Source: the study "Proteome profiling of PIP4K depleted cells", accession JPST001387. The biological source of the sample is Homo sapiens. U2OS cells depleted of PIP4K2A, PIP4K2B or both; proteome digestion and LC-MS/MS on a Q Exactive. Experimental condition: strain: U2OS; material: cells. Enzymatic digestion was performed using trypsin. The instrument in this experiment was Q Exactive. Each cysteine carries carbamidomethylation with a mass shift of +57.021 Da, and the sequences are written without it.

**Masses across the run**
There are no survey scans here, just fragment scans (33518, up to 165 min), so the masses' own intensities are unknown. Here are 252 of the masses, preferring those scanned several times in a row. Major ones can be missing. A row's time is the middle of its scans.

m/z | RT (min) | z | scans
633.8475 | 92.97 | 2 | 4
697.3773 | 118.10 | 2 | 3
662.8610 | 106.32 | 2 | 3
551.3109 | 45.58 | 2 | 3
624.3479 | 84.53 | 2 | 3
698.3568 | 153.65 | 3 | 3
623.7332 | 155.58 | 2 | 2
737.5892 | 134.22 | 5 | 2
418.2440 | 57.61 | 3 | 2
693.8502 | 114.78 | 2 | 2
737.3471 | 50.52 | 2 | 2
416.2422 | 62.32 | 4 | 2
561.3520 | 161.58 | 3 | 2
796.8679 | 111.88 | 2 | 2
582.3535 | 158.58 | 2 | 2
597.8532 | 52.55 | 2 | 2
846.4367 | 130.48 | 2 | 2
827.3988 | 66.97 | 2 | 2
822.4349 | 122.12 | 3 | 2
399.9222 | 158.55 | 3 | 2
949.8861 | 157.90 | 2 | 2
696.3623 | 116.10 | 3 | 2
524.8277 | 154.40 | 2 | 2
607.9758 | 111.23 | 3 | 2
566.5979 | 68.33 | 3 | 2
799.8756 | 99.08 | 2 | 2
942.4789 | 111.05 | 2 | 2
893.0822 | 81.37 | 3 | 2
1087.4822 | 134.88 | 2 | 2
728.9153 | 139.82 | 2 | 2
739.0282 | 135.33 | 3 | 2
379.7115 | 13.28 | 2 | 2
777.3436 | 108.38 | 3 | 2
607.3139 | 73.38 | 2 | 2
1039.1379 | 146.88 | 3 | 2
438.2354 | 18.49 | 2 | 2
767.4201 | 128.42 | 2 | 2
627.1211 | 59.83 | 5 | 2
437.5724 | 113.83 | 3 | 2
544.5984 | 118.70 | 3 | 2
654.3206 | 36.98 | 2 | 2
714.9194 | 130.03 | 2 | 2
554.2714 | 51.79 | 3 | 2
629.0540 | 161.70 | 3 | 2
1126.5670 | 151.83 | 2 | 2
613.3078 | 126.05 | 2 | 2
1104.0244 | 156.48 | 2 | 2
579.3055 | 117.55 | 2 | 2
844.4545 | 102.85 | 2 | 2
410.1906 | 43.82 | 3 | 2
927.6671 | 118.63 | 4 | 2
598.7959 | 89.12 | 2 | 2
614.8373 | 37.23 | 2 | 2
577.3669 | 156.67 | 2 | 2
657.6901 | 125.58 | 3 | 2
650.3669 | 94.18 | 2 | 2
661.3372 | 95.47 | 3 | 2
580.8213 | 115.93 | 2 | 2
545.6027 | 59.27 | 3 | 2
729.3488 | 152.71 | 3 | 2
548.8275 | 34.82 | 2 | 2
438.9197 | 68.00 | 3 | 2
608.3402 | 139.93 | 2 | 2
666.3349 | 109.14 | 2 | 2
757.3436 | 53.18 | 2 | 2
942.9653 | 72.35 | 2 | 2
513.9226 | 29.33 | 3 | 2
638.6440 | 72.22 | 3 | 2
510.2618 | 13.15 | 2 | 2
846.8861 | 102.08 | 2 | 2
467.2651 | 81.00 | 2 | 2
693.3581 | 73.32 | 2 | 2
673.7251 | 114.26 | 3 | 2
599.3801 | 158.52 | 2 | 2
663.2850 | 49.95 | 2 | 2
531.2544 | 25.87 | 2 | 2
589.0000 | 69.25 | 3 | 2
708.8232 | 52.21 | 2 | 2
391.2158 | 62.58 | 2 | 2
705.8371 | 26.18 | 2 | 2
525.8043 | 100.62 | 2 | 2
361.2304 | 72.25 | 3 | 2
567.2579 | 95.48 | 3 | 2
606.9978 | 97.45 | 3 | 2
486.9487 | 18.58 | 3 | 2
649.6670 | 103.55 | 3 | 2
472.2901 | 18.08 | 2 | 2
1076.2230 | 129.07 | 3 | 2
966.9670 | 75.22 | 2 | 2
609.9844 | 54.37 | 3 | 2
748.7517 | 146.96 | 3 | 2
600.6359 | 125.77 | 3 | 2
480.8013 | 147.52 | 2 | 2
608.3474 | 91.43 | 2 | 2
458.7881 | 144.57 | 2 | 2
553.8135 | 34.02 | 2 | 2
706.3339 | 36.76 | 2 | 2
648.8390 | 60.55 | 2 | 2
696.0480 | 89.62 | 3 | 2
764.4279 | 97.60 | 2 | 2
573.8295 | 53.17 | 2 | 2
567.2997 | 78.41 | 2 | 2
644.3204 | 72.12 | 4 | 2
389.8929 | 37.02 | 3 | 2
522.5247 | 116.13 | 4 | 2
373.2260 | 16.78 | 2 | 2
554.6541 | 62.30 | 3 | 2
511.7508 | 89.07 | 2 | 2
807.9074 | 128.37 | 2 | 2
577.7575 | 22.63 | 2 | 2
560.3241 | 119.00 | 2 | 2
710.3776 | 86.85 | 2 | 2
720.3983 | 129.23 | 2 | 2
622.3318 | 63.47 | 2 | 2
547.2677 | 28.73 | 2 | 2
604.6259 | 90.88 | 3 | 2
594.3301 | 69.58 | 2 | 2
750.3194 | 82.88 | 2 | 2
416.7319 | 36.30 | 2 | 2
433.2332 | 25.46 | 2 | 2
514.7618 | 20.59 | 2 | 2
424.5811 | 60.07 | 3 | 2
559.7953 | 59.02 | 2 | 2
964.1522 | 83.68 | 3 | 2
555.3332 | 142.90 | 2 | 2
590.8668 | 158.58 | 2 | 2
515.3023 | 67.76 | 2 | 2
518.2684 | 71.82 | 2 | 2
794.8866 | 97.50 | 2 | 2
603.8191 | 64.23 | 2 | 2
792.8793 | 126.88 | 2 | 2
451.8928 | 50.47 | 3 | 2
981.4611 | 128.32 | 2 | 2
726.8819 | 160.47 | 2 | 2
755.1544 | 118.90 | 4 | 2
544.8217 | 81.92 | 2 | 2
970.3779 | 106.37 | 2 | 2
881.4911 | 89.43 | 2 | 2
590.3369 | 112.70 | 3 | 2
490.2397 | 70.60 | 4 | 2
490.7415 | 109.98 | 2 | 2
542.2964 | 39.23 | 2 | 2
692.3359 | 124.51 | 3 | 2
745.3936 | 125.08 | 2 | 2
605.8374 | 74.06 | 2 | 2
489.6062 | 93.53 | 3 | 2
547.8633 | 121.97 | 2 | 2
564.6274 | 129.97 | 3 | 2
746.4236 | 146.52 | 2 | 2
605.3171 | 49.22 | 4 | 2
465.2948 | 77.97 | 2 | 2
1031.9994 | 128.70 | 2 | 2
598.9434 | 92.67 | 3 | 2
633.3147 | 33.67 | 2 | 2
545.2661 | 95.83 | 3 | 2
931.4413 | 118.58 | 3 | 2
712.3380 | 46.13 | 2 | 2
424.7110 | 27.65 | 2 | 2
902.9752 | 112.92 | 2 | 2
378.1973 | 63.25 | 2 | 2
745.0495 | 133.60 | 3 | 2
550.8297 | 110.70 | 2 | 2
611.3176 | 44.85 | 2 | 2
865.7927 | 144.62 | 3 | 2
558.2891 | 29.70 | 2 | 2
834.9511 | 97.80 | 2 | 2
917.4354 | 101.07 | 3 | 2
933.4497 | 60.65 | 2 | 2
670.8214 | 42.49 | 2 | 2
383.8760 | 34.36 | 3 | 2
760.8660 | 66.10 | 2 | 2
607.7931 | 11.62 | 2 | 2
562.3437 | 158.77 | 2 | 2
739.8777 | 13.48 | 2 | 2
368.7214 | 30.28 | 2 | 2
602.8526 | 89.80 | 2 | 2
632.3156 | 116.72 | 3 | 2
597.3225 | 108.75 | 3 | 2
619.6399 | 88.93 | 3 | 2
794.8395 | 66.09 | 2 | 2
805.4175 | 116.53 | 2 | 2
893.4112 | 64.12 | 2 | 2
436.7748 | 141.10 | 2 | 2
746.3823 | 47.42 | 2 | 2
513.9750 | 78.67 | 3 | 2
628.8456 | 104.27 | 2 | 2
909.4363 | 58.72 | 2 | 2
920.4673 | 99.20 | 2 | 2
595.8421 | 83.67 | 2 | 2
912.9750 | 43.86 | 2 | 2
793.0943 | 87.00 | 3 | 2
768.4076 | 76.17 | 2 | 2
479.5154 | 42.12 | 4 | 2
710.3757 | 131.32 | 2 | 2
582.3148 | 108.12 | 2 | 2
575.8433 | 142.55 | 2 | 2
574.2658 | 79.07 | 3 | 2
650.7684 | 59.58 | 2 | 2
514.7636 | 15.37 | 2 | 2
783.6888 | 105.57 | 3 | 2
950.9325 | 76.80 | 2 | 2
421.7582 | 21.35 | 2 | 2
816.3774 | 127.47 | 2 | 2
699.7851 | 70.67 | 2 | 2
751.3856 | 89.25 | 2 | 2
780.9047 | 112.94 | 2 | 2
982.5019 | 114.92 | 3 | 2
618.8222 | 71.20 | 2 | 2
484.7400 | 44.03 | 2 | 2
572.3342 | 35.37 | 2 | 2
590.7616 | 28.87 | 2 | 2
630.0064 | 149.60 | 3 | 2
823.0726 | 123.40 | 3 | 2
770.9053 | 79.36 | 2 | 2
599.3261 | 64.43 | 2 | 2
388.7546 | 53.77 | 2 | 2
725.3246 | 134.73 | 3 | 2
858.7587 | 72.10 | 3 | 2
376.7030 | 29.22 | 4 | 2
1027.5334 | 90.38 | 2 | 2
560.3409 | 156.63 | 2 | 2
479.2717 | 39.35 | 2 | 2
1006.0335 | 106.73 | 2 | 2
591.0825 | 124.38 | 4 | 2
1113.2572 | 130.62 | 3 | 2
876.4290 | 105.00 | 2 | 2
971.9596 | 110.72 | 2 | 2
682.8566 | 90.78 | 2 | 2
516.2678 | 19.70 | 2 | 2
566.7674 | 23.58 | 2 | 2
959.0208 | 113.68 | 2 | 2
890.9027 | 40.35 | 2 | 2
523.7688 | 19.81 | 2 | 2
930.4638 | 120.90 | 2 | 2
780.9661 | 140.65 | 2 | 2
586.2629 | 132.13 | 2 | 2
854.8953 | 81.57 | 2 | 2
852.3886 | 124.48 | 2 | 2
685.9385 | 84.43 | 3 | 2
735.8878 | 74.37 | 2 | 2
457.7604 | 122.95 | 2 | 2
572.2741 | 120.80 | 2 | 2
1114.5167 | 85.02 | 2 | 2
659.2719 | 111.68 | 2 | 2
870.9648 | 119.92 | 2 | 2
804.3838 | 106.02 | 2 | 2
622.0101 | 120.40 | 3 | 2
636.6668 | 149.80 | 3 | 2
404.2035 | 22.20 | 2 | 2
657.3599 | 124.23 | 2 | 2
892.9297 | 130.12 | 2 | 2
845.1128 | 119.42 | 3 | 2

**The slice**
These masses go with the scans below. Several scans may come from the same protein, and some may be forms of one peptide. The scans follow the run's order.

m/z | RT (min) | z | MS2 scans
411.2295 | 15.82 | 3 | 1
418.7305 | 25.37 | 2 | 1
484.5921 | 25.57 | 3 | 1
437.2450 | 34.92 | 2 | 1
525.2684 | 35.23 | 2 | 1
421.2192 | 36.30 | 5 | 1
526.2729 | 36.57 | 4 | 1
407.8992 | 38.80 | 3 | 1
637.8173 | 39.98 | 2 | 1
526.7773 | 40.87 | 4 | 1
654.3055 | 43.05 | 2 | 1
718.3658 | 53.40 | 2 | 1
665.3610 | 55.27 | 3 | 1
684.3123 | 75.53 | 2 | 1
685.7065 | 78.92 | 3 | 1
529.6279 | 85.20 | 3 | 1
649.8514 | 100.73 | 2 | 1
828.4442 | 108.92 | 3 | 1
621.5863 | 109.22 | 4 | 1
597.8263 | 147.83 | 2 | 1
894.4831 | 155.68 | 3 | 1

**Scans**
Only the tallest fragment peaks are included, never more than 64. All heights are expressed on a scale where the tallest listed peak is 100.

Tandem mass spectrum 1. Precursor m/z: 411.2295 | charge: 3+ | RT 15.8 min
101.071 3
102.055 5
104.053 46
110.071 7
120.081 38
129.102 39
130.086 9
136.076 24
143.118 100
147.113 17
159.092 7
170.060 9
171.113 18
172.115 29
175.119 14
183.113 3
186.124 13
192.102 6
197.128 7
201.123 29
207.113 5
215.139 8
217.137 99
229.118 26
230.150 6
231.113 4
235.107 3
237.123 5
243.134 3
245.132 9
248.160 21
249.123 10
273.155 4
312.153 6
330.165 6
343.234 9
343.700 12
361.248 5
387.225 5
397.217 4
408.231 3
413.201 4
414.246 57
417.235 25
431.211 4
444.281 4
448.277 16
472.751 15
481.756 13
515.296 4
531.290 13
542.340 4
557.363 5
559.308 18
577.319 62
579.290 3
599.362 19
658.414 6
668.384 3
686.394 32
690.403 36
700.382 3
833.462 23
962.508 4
Leading candidate: GIVEFSGKPAAR
Probability: 99%
From: Non-POU domain-containing octamer-binding protein (NONO, Q15233)
Peak assignments:
101.071 3 ?
102.055 5 E immonium
104.053 46 ?
110.071 7 ?
120.081 38 F immonium
129.102 39 ?
130.086 9 ?
136.076 24 ?
143.118 100 a2
147.113 17 ?
159.092 7 ?
170.060 9 ?
171.113 18 b2
172.115 29 ?
175.119 14 y1
183.113 3 ?
186.124 13 ?
192.102 6 ?
197.128 7 ?
201.123 29 ?
207.113 5 ?
215.139 8 ?
217.137 99 ?
229.118 26 ?
230.150 6 ?
231.113 4 ?
235.107 3 ?
237.123 5 ?
243.134 3 ?
245.132 9 ?
248.160 21 ?
249.123 10 ?
273.155 4 int. SGK
312.153 6 ?
330.165 6 ?
343.234 9 ?
343.700 12 y7++
361.248 5 ?
387.225 5 ?
397.217 4 y4-NH3
408.231 3 y8-H2O++
413.201 4 ?
414.246 57 y4
417.235 25 y8++
431.211 4 ?
444.281 4 ?
448.277 16 ?
472.751 15 y9-H2O++
481.756 13 y9++
515.296 4 ?
531.290 13 y10++
542.340 4 y5
557.363 5 ?
559.308 18 ?
577.319 62 ?
579.290 3 ?
599.362 19 y6
658.414 6 ?
668.384 3 y7-H2O
686.394 32 y7
690.403 36 ?
700.382 3 ?
833.462 23 y8
962.508 4 y9

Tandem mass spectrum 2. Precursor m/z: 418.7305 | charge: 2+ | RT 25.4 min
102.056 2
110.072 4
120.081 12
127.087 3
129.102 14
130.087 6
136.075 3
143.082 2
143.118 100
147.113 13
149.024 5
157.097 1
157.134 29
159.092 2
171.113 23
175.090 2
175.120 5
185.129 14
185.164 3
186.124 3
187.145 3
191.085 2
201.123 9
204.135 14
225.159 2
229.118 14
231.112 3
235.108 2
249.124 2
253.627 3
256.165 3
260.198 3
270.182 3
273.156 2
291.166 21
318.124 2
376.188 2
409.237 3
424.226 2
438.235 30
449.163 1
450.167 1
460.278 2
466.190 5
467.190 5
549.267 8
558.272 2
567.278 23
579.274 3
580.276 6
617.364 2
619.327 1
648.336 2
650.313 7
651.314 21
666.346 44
Compared with scan 1, this peptide measures about 395.22 Da lighter. Recurring here: scan 1's b2. Moved by the same mass: scan 1's y6 to 204.135 (y2 here), y7 to 291.166 (y3 here), y8 to 438.235 (y4 here), y9 to 567.278 (y5 here).
Leading candidate: GIVEFSGK
Probability: 99%
From: Non-POU domain-containing octamer-binding protein (NONO, Q15233)
Peak assignments:
102.056 2 E immonium
110.072 4 ?
120.081 12 F immonium
127.087 3 ?
129.102 14 y1-H2O
130.087 6 y1-NH3
136.075 3 ?
143.082 2 ?
143.118 100 a2
147.113 13 y1
149.024 5 ?
157.097 1 ?
157.134 29 ?
159.092 2 ?
171.113 23 b2
175.090 2 ?
175.120 5 ?
185.129 14 ?
185.164 3 ?
186.124 3 y2-H2O
187.145 3 ?
191.085 2 ?
201.123 9 int. VE-CO
204.135 14 y2
225.159 2 ?
229.118 14 int. VE
231.112 3 ?
235.108 2 int. FS
249.124 2 ?
253.627 3 ?
256.165 3 ?
260.198 3 ?
270.182 3 b3
273.156 2 y3-H2O
291.166 21 y3
318.124 2 ?
376.188 2 int. VEF
409.237 3 ?
424.226 2 ?
438.235 30 y4
449.163 1 ?
450.167 1 ?
460.278 2 ?
466.190 5 ?
467.190 5 ?
549.267 8 y5-H2O
558.272 2 ?
567.278 23 y5
579.274 3 ?
580.276 6 ?
617.364 2 ?
619.327 1 ?
648.336 2 y6-H2O
650.313 7 ?
651.314 21 ?
666.346 44 y6

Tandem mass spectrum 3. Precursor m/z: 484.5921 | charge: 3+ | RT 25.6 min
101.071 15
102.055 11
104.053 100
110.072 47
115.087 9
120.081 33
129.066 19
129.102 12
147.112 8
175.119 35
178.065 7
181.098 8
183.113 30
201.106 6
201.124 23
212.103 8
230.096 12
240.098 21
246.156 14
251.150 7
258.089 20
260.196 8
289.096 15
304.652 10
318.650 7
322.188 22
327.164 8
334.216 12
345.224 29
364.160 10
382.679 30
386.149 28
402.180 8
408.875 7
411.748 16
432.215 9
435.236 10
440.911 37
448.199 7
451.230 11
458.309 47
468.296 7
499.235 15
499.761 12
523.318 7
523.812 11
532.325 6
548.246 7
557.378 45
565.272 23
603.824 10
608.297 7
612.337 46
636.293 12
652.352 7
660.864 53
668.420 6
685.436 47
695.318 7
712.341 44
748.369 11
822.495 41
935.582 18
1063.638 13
Leading candidate: MPCQLHQVIVAR
Probability: 99%
From: Calpain-2 catalytic subunit (CAPN2, P17655)
Peak assignments:
101.071 15 Q immonium
102.055 11 ?
104.053 100 M immonium
110.072 47 H immonium
115.087 9 ?
120.081 33 ?
129.066 19 ?
129.102 12 ?
147.112 8 ?
175.119 35 y1
178.065 7 ?
181.098 8 ?
183.113 30 ?
201.106 6 a2
201.124 23 ?
212.103 8 ?
230.096 12 int. PC-CO
240.098 21 ?
246.156 14 y2
251.150 7 int. LH
258.089 20 int. PC
260.196 8 ?
289.096 15 int. CQ
304.652 10 ?
318.650 7 ?
322.188 22 ?
327.164 8 ?
334.216 12 ?
345.224 29 y3
364.160 10 ?
382.679 30 ?
386.149 28 int. PCQ
402.180 8 int. CQL
408.875 7 ?
411.748 16 y7++
432.215 9 ?
435.236 10 ?
440.911 37 y11+++
448.199 7 b7++
451.230 11 ?
458.309 47 y4
468.296 7 y8++
499.235 15 int. PCQL
499.761 12 ?
523.318 7 ?
523.812 11 y9-NH3++
532.325 6 y9++
548.246 7 ?
557.378 45 y5
565.272 23 ?
603.824 10 y10-NH3++
608.297 7 ?
612.337 46 y10++
636.293 12 int. PCQLH
652.352 7 y11-NH3++
660.864 53 y11++
668.420 6 ?
685.436 47 y6
695.318 7 ?
712.341 44 ?
748.369 11 ?
822.495 41 y7
935.582 18 y8
1063.638 13 y9

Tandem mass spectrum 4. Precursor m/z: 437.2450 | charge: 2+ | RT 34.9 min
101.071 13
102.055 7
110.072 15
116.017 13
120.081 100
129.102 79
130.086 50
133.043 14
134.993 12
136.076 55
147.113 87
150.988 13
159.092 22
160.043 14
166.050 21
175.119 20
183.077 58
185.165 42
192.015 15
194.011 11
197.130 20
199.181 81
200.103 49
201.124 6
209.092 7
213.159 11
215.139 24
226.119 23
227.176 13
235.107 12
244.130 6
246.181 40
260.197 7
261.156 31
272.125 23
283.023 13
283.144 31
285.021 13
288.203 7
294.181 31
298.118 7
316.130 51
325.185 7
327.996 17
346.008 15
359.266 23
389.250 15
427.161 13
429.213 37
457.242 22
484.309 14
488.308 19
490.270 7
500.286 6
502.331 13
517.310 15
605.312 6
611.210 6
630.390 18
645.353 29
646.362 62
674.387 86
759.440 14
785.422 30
Leading candidate: QAWEVIK
Probability: 75%
Next best: AQWEVIK, 25%
From: Transformation/transcription domain-associated protein (TRRAP, Q9Y4A5), if the peptide is right
Peak assignments, assuming the first:
101.071 13 a1
102.055 7 E immonium
110.072 15 ?
116.017 13 ?
120.081 100 ?
129.102 79 y1-H2O
130.086 50 y1-NH3
133.043 14 ?
134.993 12 ?
136.076 55 ?
147.113 87 y1
150.988 13 ?
159.092 22 W immonium
160.043 14 ?
166.050 21 ?
175.119 20 ?
183.077 58 b2-NH3
185.165 42 ?
192.015 15 ?
194.011 11 ?
197.130 20 ?
199.181 81 ?
200.103 49 b2
201.124 6 ?
209.092 7 ?
213.159 11 ?
215.139 24 ?
226.119 23 ?
227.176 13 ?
235.107 12 ?
244.130 6 ?
246.181 40 ?
260.197 7 y2
261.156 31 ?
272.125 23 ?
283.023 13 ?
283.144 31 ?
285.021 13 ?
288.203 7 ?
294.181 31 ?
298.118 7 ?
316.130 51 ?
325.185 7 ?
327.996 17 ?
346.008 15 ?
359.266 23 y3
389.250 15 ?
427.161 13 ?
429.213 37 ?
457.242 22 ?
484.309 14 ?
488.308 19 y4
490.270 7 ?
500.286 6 ?
502.331 13 ?
517.310 15 ?
605.312 6 ?
611.210 6 ?
630.390 18 ?
645.353 29 ?
646.362 62 ?
674.387 86 y5
759.440 14 ?
785.422 30 ?

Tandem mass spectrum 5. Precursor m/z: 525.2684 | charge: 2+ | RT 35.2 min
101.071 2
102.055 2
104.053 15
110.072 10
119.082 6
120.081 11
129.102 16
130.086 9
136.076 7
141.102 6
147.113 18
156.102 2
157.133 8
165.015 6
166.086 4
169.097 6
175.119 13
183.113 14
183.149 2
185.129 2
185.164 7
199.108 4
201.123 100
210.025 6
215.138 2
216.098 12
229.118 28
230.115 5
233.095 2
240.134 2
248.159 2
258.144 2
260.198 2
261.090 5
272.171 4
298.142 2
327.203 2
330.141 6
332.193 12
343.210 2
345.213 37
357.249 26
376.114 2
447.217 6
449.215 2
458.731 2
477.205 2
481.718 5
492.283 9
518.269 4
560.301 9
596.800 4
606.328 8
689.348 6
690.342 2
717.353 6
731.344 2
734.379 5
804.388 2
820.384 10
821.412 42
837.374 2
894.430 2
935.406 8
Leading candidate: DLSQNFPTK
Probability: 99%
From: UDP-glucose:glycoprotein glucosyltransferase 1 (UGGT1, Q9NYU2)
Peak assignments:
101.071 2 Q immonium
102.055 2 ?
104.053 15 ?
110.072 10 ?
119.082 6 ?
120.081 11 F immonium
129.102 16 y1-H2O
130.086 9 y1-NH3
136.076 7 ?
141.102 6 ?
147.113 18 y1
156.102 2 ?
157.133 8 ?
165.015 6 ?
166.086 4 ?
169.097 6 ?
175.119 13 ?
183.113 14 ?
183.149 2 ?
185.129 2 ?
185.164 7 ?
199.108 4 int. PT
201.123 100 a2
210.025 6 ?
215.138 2 ?
216.098 12 int. SQ
229.118 28 b2
230.115 5 ?
233.095 2 ?
240.134 2 ?
248.159 2 y2
258.144 2 ?
260.198 2 ?
261.090 5 ?
272.171 4 ?
298.142 2 b3-H2O
327.203 2 y3-H2O
330.141 6 int. SQN
332.193 12 ?
343.210 2 ?
345.213 37 y3
357.249 26 ?
376.114 2 ?
447.217 6 ?
449.215 2 ?
458.731 2 ?
477.205 2 int. SQNF
481.718 5 ?
492.283 9 y4
518.269 4 ?
560.301 9 ?
596.800 4 ?
606.328 8 y5
689.348 6 ?
690.342 2 ?
717.353 6 y6-NH3
731.344 2 ?
734.379 5 y6
804.388 2 y7-NH3
820.384 10 ?
821.412 42 y7
837.374 2 ?
894.430 2 ?
935.406 8 ?
Further peaks fit a co-eluting peptide: LDMEIDGQK (2+, m/z 524.75): y3 332.193, y4 447.217, y5 560.301, y6 689.348, y7 820.384, y8 935.406

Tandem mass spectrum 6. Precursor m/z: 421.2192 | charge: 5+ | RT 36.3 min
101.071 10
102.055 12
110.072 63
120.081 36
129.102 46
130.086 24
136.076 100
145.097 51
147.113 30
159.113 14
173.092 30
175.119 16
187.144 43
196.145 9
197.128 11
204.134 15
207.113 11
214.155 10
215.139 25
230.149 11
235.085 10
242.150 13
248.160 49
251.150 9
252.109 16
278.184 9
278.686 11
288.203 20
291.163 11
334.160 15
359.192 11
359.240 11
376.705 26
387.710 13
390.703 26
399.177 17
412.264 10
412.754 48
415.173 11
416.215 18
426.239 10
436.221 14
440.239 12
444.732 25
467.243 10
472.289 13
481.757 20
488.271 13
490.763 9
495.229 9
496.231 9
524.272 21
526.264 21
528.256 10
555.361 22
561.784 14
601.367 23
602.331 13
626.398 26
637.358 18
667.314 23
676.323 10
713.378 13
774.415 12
Leading candidate: TANKDHLVTAYNHLFETK
Probability: 99%
From: Peptidyl-prolyl cis-trans isomerase FKBP3 (FKBP3, Q00688)
Peak assignments:
101.071 10 ?
102.055 12 E immonium
110.072 63 H immonium
120.081 36 F immonium
129.102 46 y1-H2O
130.086 24 y1-NH3
136.076 100 Y immonium
145.097 51 a2
147.113 30 y1
159.113 14 ?
173.092 30 b2
175.119 16 ?
187.144 43 ?
196.145 9 ?
197.128 11 ?
204.134 15 ?
207.113 11 ?
214.155 10 ?
215.139 25 ?
230.149 11 y2-H2O
235.085 10 ?
242.150 13 ?
248.160 49 y2
251.150 9 int. HL
252.109 16 int. NH
278.184 9 ?
278.686 11 ?
288.203 20 ?
291.163 11 ?
334.160 15 b6++
359.192 11 y3-H2O
359.240 11 ?
376.705 26 ?
387.710 13 y6++
390.703 26 b7++
399.177 17 ?
412.264 10 ?
412.754 48 ?
415.173 11 int. YNH
416.215 18 ?
426.239 10 ?
436.221 14 y7-NH3++
440.239 12 b8++
444.732 25 y7++
467.243 10 ?
472.289 13 ?
481.757 20 b9-H2O++
488.271 13 ?
490.763 9 b9++
495.229 9 int. NKDH
496.231 9 ?
524.272 21 y4
526.264 21 y8++
528.256 10 int. YNHL
555.361 22 ?
561.784 14 y9++
601.367 23 ?
602.331 13 ?
626.398 26 ?
637.358 18 y5
667.314 23 b6
676.323 10 ?
713.378 13 ?
774.415 12 y6

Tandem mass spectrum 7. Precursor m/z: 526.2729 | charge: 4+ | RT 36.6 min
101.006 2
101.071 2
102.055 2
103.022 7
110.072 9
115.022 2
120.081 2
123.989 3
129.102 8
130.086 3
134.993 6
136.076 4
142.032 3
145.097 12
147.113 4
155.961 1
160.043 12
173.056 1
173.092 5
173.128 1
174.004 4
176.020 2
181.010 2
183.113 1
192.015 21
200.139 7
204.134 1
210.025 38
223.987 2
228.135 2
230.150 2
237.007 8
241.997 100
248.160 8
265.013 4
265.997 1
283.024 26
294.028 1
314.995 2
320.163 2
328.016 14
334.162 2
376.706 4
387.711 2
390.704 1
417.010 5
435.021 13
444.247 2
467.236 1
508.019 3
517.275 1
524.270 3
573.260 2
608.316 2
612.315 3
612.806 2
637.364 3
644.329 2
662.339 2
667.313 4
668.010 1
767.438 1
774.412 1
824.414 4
Same neutral mass as scan 6, at another charge and at about the same time. The peaks in common include scan 6's b6, b6++, b7++, y1, y2, y4, y6 and y6++.
Leading candidate: TANKDHLVTAYNHLFETK
Probability: 99%
From: Peptidyl-prolyl cis-trans isomerase FKBP3 (FKBP3, Q00688)
Peak assignments:
101.006 2 ?
101.071 2 ?
102.055 2 E immonium
103.022 7 ?
110.072 9 H immonium
115.022 2 ?
120.081 2 F immonium
123.989 3 ?
129.102 8 y1-H2O
130.086 3 y1-NH3
134.993 6 ?
136.076 4 Y immonium
142.032 3 ?
145.097 12 a2
147.113 4 y1
155.961 1 ?
160.043 12 ?
173.056 1 ?
173.092 5 b2
173.128 1 ?
174.004 4 ?
176.020 2 ?
181.010 2 ?
183.113 1 ?
192.015 21 ?
200.139 7 ?
204.134 1 ?
210.025 38 ?
223.987 2 ?
228.135 2 ?
230.150 2 y2-H2O
237.007 8 ?
241.997 100 ?
248.160 8 y2
265.013 4 ?
265.997 1 ?
283.024 26 ?
294.028 1 ?
314.995 2 ?
320.163 2 ?
328.016 14 ?
334.162 2 b6++
376.706 4 ?
387.711 2 y6++
390.704 1 b7++
417.010 5 ?
435.021 13 ?
444.247 2 ?
467.236 1 ?
508.019 3 ?
517.275 1 b10-H2O++
524.270 3 y4
573.260 2 ?
608.316 2 ?
612.315 3 ?
612.806 2 ?
637.364 3 ?
644.329 2 ?
662.339 2 ?
667.313 4 b6
668.010 1 ?
767.438 1 ?
774.412 1 y6
824.414 4 ?

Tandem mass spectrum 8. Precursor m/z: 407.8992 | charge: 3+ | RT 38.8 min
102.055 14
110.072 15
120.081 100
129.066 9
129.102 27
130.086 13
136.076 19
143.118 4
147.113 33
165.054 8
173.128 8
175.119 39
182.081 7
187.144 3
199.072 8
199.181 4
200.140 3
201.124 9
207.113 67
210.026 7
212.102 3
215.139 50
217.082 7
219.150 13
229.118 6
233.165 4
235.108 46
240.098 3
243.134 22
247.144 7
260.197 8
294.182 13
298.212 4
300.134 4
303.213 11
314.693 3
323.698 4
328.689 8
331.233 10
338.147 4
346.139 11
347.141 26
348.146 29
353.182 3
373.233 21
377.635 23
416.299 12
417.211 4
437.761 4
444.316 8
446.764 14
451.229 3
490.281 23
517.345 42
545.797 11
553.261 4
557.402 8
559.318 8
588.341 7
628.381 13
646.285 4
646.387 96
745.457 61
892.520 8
Leading candidate: IESFVETLKR
Probability: 99%
From: Translation initiation factor eIF2B subunit beta (EIF2B2, P49770)
Peak assignments:
102.055 14 E immonium
110.072 15 ?
120.081 100 F immonium
129.066 9 ?
129.102 27 ?
130.086 13 ?
136.076 19 ?
143.118 4 ?
147.113 33 ?
165.054 8 ?
173.128 8 ?
175.119 39 y1
182.081 7 ?
187.144 3 ?
199.072 8 int. ES-H2O
199.181 4 ?
200.140 3 y3-NH3++
201.124 9 int. VE-CO
207.113 67 int. SF-CO
210.026 7 ?
212.102 3 ?
215.139 50 a2
217.082 7 int. ES
219.150 13 int. FV-CO
229.118 6 int. VE
233.165 4 ?
235.108 46 int. SF
240.098 3 ?
243.134 22 b2
247.144 7 int. FV
260.197 8 ?
294.182 13 ?
298.212 4 ?
300.134 4 ?
303.213 11 y2
314.693 3 y5-H2O++
323.698 4 y5++
328.689 8 ?
331.233 10 ?
338.147 4 ?
346.139 11 ?
347.141 26 ?
348.146 29 ?
353.182 3 ?
373.233 21 y6++
377.635 23 ?
416.299 12 y3
417.211 4 ?
437.761 4 y7-H2O++
444.316 8 ?
446.764 14 y7++
451.229 3 ?
490.281 23 y8++
517.345 42 y4
545.797 11 y9-H2O++
553.261 4 ?
557.402 8 ?
559.318 8 ?
588.341 7 ?
628.381 13 y5-H2O
646.285 4 ?
646.387 96 y5
745.457 61 y6
892.520 8 y7

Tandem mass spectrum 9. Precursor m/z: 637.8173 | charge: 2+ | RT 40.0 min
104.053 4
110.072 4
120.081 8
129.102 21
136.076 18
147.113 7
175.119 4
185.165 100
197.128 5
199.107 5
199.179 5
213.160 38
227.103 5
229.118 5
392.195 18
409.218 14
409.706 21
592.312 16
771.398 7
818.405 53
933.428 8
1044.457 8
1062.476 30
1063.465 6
Leading candidate: IVEDPESLNMK
Probability: 99%
From: FAST kinase domain-containing protein 2, mitochondrial (FASTKD2, Q9NYY8)
Peak assignments:
104.053 4 M immonium
110.072 4 ?
120.081 8 ?
129.102 21 y1-H2O
136.076 18 ?
147.113 7 y1
175.119 4 ?
185.165 100 a2
197.128 5 ?
199.107 5 int. PE-CO
199.179 5 ?
213.160 38 b2
227.103 5 int. PE
229.118 5 int. VE
392.195 18 y3
409.218 14 ?
409.706 21 y7++
592.312 16 y5
771.398 7 ?
818.405 53 y7
933.428 8 y8
1044.457 8 y9-H2O
1062.476 30 y9
1063.465 6 ?

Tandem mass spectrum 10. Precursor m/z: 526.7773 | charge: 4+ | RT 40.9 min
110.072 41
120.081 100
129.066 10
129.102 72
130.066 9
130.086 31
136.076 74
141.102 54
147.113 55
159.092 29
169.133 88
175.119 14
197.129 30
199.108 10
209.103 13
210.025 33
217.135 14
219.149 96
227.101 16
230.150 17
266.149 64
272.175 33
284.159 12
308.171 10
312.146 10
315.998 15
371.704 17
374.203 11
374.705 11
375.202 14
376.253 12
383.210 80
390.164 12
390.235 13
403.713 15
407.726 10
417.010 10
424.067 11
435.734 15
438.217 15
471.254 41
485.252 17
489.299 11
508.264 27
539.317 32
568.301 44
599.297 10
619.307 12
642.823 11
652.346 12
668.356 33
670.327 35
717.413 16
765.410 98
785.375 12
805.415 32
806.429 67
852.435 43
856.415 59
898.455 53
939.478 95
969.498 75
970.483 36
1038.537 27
Leading candidate: LWAHVYAGAPVSSPEYTKK
Probability: 99%
From: Ubiquitin-conjugating enzyme E2 K (UBE2K, P61086)
Peak assignments:
110.072 41 H immonium
120.081 100 ?
129.066 10 int. AG
129.102 72 y1-H2O
130.066 9 ?
130.086 31 y1-NH3
136.076 74 Y immonium
141.102 54 ?
147.113 55 y1
159.092 29 W immonium
169.133 88 int. PV-CO
175.119 14 ?
197.129 30 int. PV
199.108 10 int. PE-CO
209.103 13 int. AH
210.025 33 ?
217.135 14 ?
219.149 96 ?
227.101 16 int. PE
230.150 17 int. TK
266.149 64 int. PVS-H2O
272.175 33 a2
284.159 12 int. PVS
308.171 10 int. AHV
312.146 10 ?
315.998 15 ?
371.704 17 ?
374.203 11 y6-H2O++
374.705 11 ?
375.202 14 ?
376.253 12 y3
383.210 80 y6++
390.164 12 int. PEY
390.235 13 ?
403.713 15 ?
407.726 10 ?
417.010 10 ?
424.067 11 ?
435.734 15 ?
438.217 15 ?
471.254 41 ?
485.252 17 b9++
489.299 11 ?
508.264 27 b4
539.317 32 y4
568.301 44 y10++
599.297 10 ?
619.307 12 int. PEYTK
642.823 11 ?
652.346 12 ?
668.356 33 y5
670.327 35 ?
717.413 16 ?
765.410 98 y6
785.375 12 ?
805.415 32 ?
806.429 67 ?
852.435 43 y7
856.415 59 ?
898.455 53 b8
939.478 95 y8
969.498 75 b9
970.483 36 b18-H2O++
1038.537 27 y9

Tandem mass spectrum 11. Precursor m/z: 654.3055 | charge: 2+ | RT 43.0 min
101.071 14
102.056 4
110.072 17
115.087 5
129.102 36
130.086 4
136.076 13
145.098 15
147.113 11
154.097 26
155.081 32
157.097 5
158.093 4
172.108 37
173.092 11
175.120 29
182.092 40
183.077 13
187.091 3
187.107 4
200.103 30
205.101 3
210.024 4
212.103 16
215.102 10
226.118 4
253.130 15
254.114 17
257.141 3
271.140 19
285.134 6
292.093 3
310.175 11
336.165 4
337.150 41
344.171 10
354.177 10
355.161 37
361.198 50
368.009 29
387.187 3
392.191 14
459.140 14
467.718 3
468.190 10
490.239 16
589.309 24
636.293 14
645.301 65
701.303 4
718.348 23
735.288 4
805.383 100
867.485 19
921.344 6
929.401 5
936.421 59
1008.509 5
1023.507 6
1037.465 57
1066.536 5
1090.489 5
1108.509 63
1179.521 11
Leading candidate: QAATMSEVEWR
Probability: 99%
From: Signal recognition particle subunit SRP68 (SRP68, Q9UHB9)
Peak assignments:
101.071 14 a1
102.056 4 E immonium
110.072 17 ?
115.087 5 ?
129.102 36 ?
130.086 4 ?
136.076 13 ?
145.098 15 int. AT-CO
147.113 11 ?
154.097 26 ?
155.081 32 int. AT-H2O
157.097 5 ?
158.093 4 y1-NH3
172.108 37 a2
173.092 11 int. AT
175.120 29 y1
182.092 40 b2-H2O
183.077 13 b2-NH3
187.091 3 ?
187.107 4 ?
200.103 30 b2
205.101 3 ?
210.024 4 ?
212.103 16 ?
215.102 10 ?
226.118 4 ?
253.130 15 b3-H2O
254.114 17 b3-NH3
257.141 3 ?
271.140 19 b3
285.134 6 ?
292.093 3 ?
310.175 11 ?
336.165 4 ?
337.150 41 ?
344.171 10 y2-NH3
354.177 10 b4-H2O
355.161 37 b4-NH3
361.198 50 y2
368.009 29 ?
387.187 3 ?
392.191 14 ?
459.140 14 ?
467.718 3 ?
468.190 10 ?
490.239 16 y3
589.309 24 y4
636.293 14 ?
645.301 65 precursor-H2O++
701.303 4 ?
718.348 23 y5
735.288 4 ?
805.383 100 y6
867.485 19 ?
921.344 6 ?
929.401 5 b9-H2O
936.421 59 y7
1008.509 5 ?
1023.507 6 ?
1037.465 57 y8
1066.536 5 ?
1090.489 5 y9-H2O
1108.509 63 y9
1179.521 11 ?

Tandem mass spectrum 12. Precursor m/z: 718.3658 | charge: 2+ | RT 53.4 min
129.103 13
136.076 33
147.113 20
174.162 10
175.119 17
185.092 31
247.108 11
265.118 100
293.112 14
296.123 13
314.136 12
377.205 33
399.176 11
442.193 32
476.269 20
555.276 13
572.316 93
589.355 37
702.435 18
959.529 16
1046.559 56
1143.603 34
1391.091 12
Leading candidate: EYPSEQIIVTEK
Probability: 99%
From: DET1- and DDB1-associated protein 1 (DDA1, Q9BW61)
Peak assignments:
129.103 13 y1-H2O
136.076 33 Y immonium
147.113 20 y1
174.162 10 ?
175.119 17 ?
185.092 31 int. PS
247.108 11 ?
265.118 100 a2
293.112 14 b2
296.123 13 int. PSE-H2O
314.136 12 int. PSE
377.205 33 y3
399.176 11 ?
442.193 32 int. PSEQ
476.269 20 y4
555.276 13 int. PSEQI
572.316 93 y10++
589.355 37 y5
702.435 18 y6
959.529 16 y8
1046.559 56 y9
1143.603 34 y10
1391.091 12 ?

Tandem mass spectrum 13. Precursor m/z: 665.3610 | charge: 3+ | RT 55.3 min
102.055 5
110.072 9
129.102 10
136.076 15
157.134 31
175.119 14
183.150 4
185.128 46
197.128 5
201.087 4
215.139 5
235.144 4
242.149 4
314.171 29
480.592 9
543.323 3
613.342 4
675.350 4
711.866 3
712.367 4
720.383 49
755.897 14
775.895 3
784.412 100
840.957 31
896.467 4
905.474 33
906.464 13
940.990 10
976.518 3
Leading candidate: LAEIGAPIQGNREELVER
Probability: 90%
From: Splicing factor 3B subunit 2 (SF3B2, Q13435)
Peak assignments:
102.055 5 E immonium
110.072 9 ?
129.102 10 ?
136.076 15 ?
157.134 31 a2
175.119 14 y1
183.150 4 ?
185.128 46 b2
197.128 5 ?
201.087 4 int. AE
215.139 5 ?
235.144 4 ?
242.149 4 int. IQ
314.171 29 b3
480.592 9 ?
543.323 3 ?
613.342 4 ?
675.350 4 ?
711.866 3 y12-NH3++
712.367 4 y12-NH3++ M+1
720.383 49 y12++
755.897 14 y13++
775.895 3 y14-NH3++
784.412 100 y14++
840.957 31 y15++
896.467 4 y16-H2O++
905.474 33 y16++
906.464 13 ?
940.990 10 y17++
976.518 3 ?

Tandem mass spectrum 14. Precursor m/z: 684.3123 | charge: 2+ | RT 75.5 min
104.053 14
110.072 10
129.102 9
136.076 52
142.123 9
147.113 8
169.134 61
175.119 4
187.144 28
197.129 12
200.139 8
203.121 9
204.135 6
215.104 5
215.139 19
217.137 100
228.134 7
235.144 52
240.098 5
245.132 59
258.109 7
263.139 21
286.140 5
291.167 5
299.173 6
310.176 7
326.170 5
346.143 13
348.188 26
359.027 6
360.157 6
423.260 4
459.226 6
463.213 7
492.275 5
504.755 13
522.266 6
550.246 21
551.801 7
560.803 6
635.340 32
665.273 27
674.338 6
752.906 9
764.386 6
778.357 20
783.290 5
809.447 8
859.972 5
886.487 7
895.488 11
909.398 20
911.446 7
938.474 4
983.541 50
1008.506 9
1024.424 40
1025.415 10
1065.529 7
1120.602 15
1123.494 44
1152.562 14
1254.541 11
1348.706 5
Leading candidate: IMVDMLDSDGSGK
Probability: 99%
From: Calpain-2 catalytic subunit (CAPN2, P17655)
Peak assignments:
104.053 14 M immonium
110.072 10 ?
129.102 9 y1-H2O
136.076 52 ?
142.123 9 ?
147.113 8 y1
169.134 61 ?
175.119 4 ?
187.144 28 ?
197.129 12 ?
200.139 8 ?
203.121 9 ?
204.135 6 y2
215.104 5 int. VD
215.139 19 ?
217.137 100 a2
228.134 7 ?
235.144 52 ?
240.098 5 ?
245.132 59 b2
258.109 7 ?
263.139 21 ?
286.140 5 ?
291.167 5 y3
299.173 6 ?
310.176 7 ?
326.170 5 ?
346.143 13 int. MVD
348.188 26 y4
359.027 6 ?
360.157 6 int. DML
423.260 4 ?
459.226 6 b4
463.213 7 y5
492.275 5 ?
504.755 13 ?
522.266 6 ?
550.246 21 y6
551.801 7 ?
560.803 6 ?
635.340 32 ?
665.273 27 y7
674.338 6 ?
752.906 9 ?
764.386 6 ?
778.357 20 y8
783.290 5 ?
809.447 8 ?
859.972 5 ?
886.487 7 ?
895.488 11 ?
909.398 20 y9
911.446 7 ?
938.474 4 ?
983.541 50 ?
1008.506 9 ?
1024.424 40 y10
1025.415 10 ?
1065.529 7 ?
1120.602 15 ?
1123.494 44 y11
1152.562 14 ?
1254.541 11 y12
1348.706 5 ?
Further peaks fit a co-eluting peptide: ITSGPFEPDLYK (2+, m/z 683.85): b2 215.139, y2 310.176, y3 423.260, y5 635.340, y6 764.386, y7 911.446, y8 1008.506, y9 1065.529, y10 1152.562

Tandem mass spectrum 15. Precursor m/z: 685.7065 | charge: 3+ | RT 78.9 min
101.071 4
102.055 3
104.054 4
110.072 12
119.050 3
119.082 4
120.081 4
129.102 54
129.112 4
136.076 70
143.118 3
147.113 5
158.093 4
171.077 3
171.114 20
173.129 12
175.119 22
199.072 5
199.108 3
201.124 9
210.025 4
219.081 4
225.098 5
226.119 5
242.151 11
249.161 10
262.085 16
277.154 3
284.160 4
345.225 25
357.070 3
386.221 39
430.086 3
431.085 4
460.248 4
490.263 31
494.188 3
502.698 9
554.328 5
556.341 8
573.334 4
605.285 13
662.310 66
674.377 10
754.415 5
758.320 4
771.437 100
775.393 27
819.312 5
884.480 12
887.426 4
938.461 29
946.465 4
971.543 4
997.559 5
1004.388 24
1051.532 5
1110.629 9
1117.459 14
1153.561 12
Leading candidate: SLKPGALSNSESIPTIDGLR
Probability: 99%
From: STAM-binding protein (STAMBP, O95630)
Peak assignments:
101.071 4 ?
102.055 3 E immonium
104.054 4 ?
110.072 12 ?
119.050 3 ?
119.082 4 ?
120.081 4 ?
129.102 54 ?
129.112 4 R immonium
136.076 70 ?
143.118 3 ?
147.113 5 ?
158.093 4 y1-NH3
171.077 3 ?
171.114 20 ?
173.129 12 a2
175.119 22 y1
199.072 5 ?
199.108 3 ?
201.124 9 b2
210.025 4 ?
219.081 4 ?
225.098 5 ?
226.119 5 int. PGA
242.151 11 b5++
249.161 10 ?
262.085 16 ?
277.154 3 ?
284.160 4 ?
345.225 25 y3
357.070 3 ?
386.221 39 y7++
430.086 3 ?
431.085 4 ?
460.248 4 y4
490.263 31 ?
494.188 3 ?
502.698 9 ?
554.328 5 b6
556.341 8 ?
573.334 4 y5
605.285 13 ?
662.310 66 ?
674.377 10 y6
754.415 5 y7-NH3
758.320 4 ?
771.437 100 y7
775.393 27 ?
819.312 5 ?
884.480 12 ?
887.426 4 ?
938.461 29 ?
946.465 4 ?
971.543 4 y9
997.559 5 ?
1004.388 24 ?
1051.532 5 ?
1110.629 9 ?
1117.459 14 ?
1153.561 12 ?

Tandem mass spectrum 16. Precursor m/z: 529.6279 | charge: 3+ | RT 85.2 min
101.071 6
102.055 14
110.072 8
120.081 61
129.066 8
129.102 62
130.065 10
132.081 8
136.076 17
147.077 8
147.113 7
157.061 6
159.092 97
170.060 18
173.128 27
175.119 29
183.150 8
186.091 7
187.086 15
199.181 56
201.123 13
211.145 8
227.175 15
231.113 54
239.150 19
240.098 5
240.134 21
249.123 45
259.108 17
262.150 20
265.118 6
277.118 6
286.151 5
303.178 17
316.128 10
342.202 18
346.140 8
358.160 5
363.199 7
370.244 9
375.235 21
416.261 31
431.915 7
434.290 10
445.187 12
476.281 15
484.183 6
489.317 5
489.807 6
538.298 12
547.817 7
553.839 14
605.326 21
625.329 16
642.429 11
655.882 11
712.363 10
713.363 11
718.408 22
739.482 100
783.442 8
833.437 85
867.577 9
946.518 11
Leading candidate: EFWEQKPLLIQR
Probability: 99%
From: Ribosomal oxygenase 2 (RIOX2, Q8IUF8)
Peak assignments:
101.071 6 Q immonium
102.055 14 a1
110.072 8 ?
120.081 61 F immonium
129.066 8 ?
129.102 62 ?
130.065 10 ?
132.081 8 ?
136.076 17 ?
147.077 8 ?
147.113 7 ?
157.061 6 ?
159.092 97 W immonium
170.060 18 ?
173.128 27 ?
175.119 29 y1
183.150 8 int. PL-CO
186.091 7 ?
187.086 15 ?
199.181 56 int. LL-CO
201.123 13 ?
211.145 8 int. PL
227.175 15 int. LL
231.113 54 ?
239.150 19 ?
240.098 5 ?
240.134 21 ?
249.123 45 a2
259.108 17 b2-H2O
262.150 20 ?
265.118 6 ?
277.118 6 b2
286.151 5 y2-NH3
303.178 17 y2
316.128 10 int. WE
342.202 18 ?
346.140 8 ?
358.160 5 ?
363.199 7 ?
370.244 9 y6++
375.235 21 ?
416.261 31 y3
431.915 7 ?
434.290 10 y7++
445.187 12 b3-H2O
476.281 15 ?
484.183 6 ?
489.317 5 ?
489.807 6 y8-NH3++
538.298 12 ?
547.817 7 ?
553.839 14 y9-H2O++
605.326 21 ?
625.329 16 ?
642.429 11 y5
655.882 11 y10++
712.363 10 ?
713.363 11 ?
718.408 22 ?
739.482 100 y6
783.442 8 ?
833.437 85 ?
867.577 9 y7
946.518 11 ?

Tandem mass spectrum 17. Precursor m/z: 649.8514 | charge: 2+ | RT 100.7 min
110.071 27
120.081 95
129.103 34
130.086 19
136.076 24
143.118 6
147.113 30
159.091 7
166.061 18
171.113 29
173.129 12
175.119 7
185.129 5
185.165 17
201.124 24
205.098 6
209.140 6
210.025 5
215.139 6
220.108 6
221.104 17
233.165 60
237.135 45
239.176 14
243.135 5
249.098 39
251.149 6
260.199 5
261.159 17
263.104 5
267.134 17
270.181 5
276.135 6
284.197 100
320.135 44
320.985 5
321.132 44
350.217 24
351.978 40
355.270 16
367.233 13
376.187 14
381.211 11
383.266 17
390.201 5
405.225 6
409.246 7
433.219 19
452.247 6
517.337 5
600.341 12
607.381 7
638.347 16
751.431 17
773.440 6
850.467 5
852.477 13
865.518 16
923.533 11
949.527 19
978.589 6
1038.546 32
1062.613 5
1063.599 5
Leading candidate: LFDATLTQYVK
Probability: 99%
From: Tetratricopeptide repeat protein 38 (TTC38, Q5R3I4)
Peak assignments:
110.071 27 ?
120.081 95 F immonium
129.103 34 y1-H2O
130.086 19 y1-NH3
136.076 24 Y immonium
143.118 6 ?
147.113 30 y1
159.091 7 ?
166.061 18 ?
171.113 29 ?
173.129 12 ?
175.119 7 ?
185.129 5 ?
185.165 17 ?
201.124 24 ?
205.098 6 ?
209.140 6 ?
210.025 5 ?
215.139 6 ?
220.108 6 ?
221.104 17 ?
233.165 60 a2
237.135 45 ?
239.176 14 ?
243.135 5 ?
249.098 39 ?
251.149 6 ?
260.199 5 ?
261.159 17 b2
263.104 5 ?
267.134 17 ?
270.181 5 ?
276.135 6 ?
284.197 100 ?
320.135 44 ?
320.985 5 ?
321.132 44 ?
350.217 24 ?
351.978 40 ?
355.270 16 ?
367.233 13 ?
376.187 14 b3
381.211 11 ?
383.266 17 ?
390.201 5 ?
405.225 6 ?
409.246 7 y3
433.219 19 ?
452.247 6 ?
517.337 5 ?
600.341 12 ?
607.381 7 ?
638.347 16 y5
751.431 17 y6
773.440 6 ?
850.467 5 ?
852.477 13 y7
865.518 16 ?
923.533 11 y8
949.527 19 ?
978.589 6 ?
1038.546 32 y9
1062.613 5 ?
1063.599 5 ?

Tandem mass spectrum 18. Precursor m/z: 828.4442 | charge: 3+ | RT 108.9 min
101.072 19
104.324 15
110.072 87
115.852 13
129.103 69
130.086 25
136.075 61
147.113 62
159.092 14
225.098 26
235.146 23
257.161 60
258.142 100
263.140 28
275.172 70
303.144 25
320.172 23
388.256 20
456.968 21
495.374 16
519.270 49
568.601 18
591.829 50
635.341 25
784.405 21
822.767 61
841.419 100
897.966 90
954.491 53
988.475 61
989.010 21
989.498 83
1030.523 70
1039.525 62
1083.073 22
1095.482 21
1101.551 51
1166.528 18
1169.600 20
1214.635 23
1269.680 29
Leading candidate: YRPQTLNDLISHQDILSTIQK
Probability: 99%
From: Replication factor C subunit 5 (RFC5, P40937)
Peak assignments:
101.072 19 Q immonium
104.324 15 ?
110.072 87 H immonium
115.852 13 ?
129.103 69 y1-H2O
130.086 25 y1-NH3
136.075 61 Y immonium
147.113 62 y1
159.092 14 ?
225.098 26 int. SH
235.146 23 ?
257.161 60 y2-H2O
258.142 100 y2-NH3
263.140 28 ?
275.172 70 y2
303.144 25 b2-NH3
320.172 23 b2
388.256 20 y3
456.968 21 ?
495.374 16 ?
519.270 49 ?
568.601 18 ?
591.829 50 y10++
635.341 25 y11++
784.405 21 ?
822.767 61 precursor-NH3+++
841.419 100 b14++
897.966 90 b15++
954.491 53 b16++
988.475 61 b8
989.010 21 b17-H2O++
989.498 83 b17-NH3++
1030.523 70 ?
1039.525 62 b18-H2O++
1083.073 22 ?
1095.482 21 ?
1101.551 51 b9
1166.528 18 ?
1169.600 20 ?
1214.635 23 b10
1269.680 29 y11

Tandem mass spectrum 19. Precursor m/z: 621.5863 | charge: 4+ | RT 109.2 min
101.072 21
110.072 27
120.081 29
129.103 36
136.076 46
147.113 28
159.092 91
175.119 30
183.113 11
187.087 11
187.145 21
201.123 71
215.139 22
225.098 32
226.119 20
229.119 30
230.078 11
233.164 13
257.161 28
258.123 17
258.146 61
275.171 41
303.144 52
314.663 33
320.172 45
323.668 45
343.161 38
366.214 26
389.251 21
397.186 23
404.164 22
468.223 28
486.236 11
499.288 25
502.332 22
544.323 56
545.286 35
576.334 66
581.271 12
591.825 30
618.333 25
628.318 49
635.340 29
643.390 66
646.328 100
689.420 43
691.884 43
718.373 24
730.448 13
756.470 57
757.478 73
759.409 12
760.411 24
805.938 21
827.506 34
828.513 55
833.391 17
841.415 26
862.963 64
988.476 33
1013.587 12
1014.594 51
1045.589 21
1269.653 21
Same neutral mass as scan 18, in a different charge state and at about the same time. Recurring here: scan 18's b2, b8, b14++, y1, y2, y10++ and y11++.
Leading candidate: YRPQTLNDLISHQDILSTIQK
Probability: 99%
From: Replication factor C subunit 5 (RFC5, P40937)
Peak assignments:
101.072 21 Q immonium
110.072 27 H immonium
120.081 29 ?
129.103 36 y1-H2O
136.076 46 Y immonium
147.113 28 y1
159.092 91 ?
175.119 30 ?
183.113 11 int. IS-H2O
187.087 11 ?
187.145 21 int. TL-CO
201.123 71 int. IS
215.139 22 int. TL
225.098 32 int. SH
226.119 20 int. PQ
229.119 30 ?
230.078 11 int. ND
233.164 13 ?
257.161 28 y2-H2O
258.123 17 ?
258.146 61 y2-NH3
275.171 41 y2
303.144 52 b2-NH3
314.663 33 b5-H2O++
320.172 45 b2
323.668 45 b5++
343.161 38 int. LND
366.214 26 ?
389.251 21 ?
397.186 23 ?
404.164 22 ?
468.223 28 ?
486.236 11 b8-NH3++
499.288 25 y13+++
502.332 22 ?
544.323 56 ?
545.286 35 b4
576.334 66 y5
581.271 12 ?
591.825 30 y10++
618.333 25 a5
628.318 49 b5-H2O
635.340 29 y11++
643.390 66 ?
646.328 100 b5
689.420 43 y6
691.884 43 y12++
718.373 24 ?
730.448 13 ?
756.470 57 ?
757.478 73 ?
759.409 12 b6
760.411 24 ?
805.938 21 y14++
827.506 34 ?
828.513 55 ?
833.391 17 ?
841.415 26 b14++
862.963 64 y15++
988.476 33 b8
1013.587 12 ?
1014.594 51 ?
1045.589 21 y9
1269.653 21 ?
Further peaks fit a co-eluting peptide: EVWALVQAGIR (2+, m/z 621.35): y1 175.119, b2 229.119, y5 544.323, y6 643.390, y7 756.470, y8 827.506, y9 1013.587

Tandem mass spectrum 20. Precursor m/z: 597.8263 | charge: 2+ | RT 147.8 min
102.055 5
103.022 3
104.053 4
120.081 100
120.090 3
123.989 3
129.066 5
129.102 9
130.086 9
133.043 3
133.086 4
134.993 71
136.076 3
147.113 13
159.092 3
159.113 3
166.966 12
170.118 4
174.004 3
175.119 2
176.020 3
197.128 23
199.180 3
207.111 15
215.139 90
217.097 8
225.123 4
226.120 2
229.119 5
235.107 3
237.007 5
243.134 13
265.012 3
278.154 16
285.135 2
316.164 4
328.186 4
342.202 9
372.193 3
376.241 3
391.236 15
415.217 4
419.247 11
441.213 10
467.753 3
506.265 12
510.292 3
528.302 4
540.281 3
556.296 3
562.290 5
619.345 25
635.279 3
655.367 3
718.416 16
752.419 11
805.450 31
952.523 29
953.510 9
Leading candidate: EIFSVLDLMK
Probability: 99%
From: T-complex protein 11-like protein 1 (TCP11L1, Q9NUJ3)
Peak assignments:
102.055 5 a1
103.022 3 ?
104.053 4 M immonium
120.081 100 F immonium
120.090 3 ?
123.989 3 ?
129.066 5 ?
129.102 9 y1-H2O
130.086 9 y1-NH3
133.043 3 ?
133.086 4 ?
134.993 71 ?
136.076 3 ?
147.113 13 y1
159.092 3 ?
159.113 3 ?
166.966 12 ?
170.118 4 ?
174.004 3 ?
175.119 2 ?
176.020 3 ?
197.128 23 ?
199.180 3 ?
207.111 15 int. FS-CO
215.139 90 a2
217.097 8 int. FS-H2O
225.123 4 b2-H2O
226.120 2 ?
229.119 5 int. LD
235.107 3 int. FS
237.007 5 ?
243.134 13 b2
265.012 3 ?
278.154 16 y2
285.135 2 ?
316.164 4 ?
328.186 4 int. VLD
342.202 9 int. LDL
372.193 3 b3-H2O
376.241 3 ?
391.236 15 y3
415.217 4 int. SVLD
419.247 11 ?
441.213 10 ?
467.753 3 y8-H2O++
506.265 12 y4
510.292 3 ?
528.302 4 ?
540.281 3 ?
556.296 3 ?
562.290 5 ?
619.345 25 y5
635.279 3 ?
655.367 3 ?
718.416 16 y6
752.419 11 ?
805.450 31 y7
952.523 29 y8
953.510 9 ?

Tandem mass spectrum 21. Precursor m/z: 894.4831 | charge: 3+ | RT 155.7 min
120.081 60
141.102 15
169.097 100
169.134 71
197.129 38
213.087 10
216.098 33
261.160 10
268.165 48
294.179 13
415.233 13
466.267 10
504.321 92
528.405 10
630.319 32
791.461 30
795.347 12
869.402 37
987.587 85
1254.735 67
Leading candidate: EWATNPGLFSQPVPAVPVSSIPLFK
Probability: 90%
From: NGFI-A-binding protein 2 (NAB2, Q15742)
Peak assignments:
120.081 60 F immonium
141.102 15 int. PA-CO
169.097 100 int. PA
169.134 71 int. PV-CO
197.129 38 int. PV
213.087 10 ?
216.098 33 int. TN
261.160 10 int. LF
268.165 48 int. PGL
294.179 13 y2
415.233 13 int. PGLF
466.267 10 ?
504.321 92 y4
528.405 10 ?
630.319 32 int. PGLFSQ
791.461 30 y7
795.347 12 ?
869.402 37 b8
987.587 85 y9
1254.735 67 y12

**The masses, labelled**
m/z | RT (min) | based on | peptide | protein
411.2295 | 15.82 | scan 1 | GIVEFSGKPAAR | NONO
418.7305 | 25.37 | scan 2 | GIVEFSGK | NONO
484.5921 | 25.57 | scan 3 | MPCQLHQVIVAR | CAPN2
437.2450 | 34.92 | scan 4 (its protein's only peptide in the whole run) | QAWEVIK (uncertain) | TRRAP, if the peptide is right (rests on one peptide)
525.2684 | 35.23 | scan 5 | DLSQNFPTK | UGGT1
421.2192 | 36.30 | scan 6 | TANKDHLVTAYNHLFETK | FKBP3
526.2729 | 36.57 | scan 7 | TANKDHLVTAYNHLFETK | FKBP3
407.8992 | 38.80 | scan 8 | IESFVETLKR | EIF2B2
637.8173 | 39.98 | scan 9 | IVEDPESLNMK | FASTKD2
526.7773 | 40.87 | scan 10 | LWAHVYAGAPVSSPEYTKK | UBE2K
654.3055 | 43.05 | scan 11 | QAATMSEVEWR | SRP68
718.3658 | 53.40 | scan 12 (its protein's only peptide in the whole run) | EYPSEQIIVTEK | DDA1 (rests on one peptide)
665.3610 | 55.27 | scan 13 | LAEIGAPIQGNREELVER | SF3B2
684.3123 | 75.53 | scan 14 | IMVDMLDSDGSGK | CAPN2
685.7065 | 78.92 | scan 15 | SLKPGALSNSESIPTIDGLR | STAMBP
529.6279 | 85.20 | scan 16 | EFWEQKPLLIQR | RIOX2
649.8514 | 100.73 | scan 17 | LFDATLTQYVK | TTC38
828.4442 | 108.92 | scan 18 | YRPQTLNDLISHQDILSTIQK | RFC5
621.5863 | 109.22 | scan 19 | YRPQTLNDLISHQDILSTIQK | RFC5
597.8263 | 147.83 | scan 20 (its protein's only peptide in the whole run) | EIFSVLDLMK | TCP11L1 (rests on one peptide)
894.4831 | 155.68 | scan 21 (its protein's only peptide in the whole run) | EWATNPGLFSQPVPAVPVSSIPLFK | NAB2 (rests on one peptide)

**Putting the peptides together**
- Scans 1 and 2: 2 peptides of Non-POU domain-containing octamer-binding protein (NONO, Q15233). These scans cover residues 191-202 of its 471 residues.
- Scans 3 and 14: 2 peptides of Calpain-2 catalytic subunit (CAPN2, P17655). These scans cover residues 579-591 and 638-649 of its 700 residues.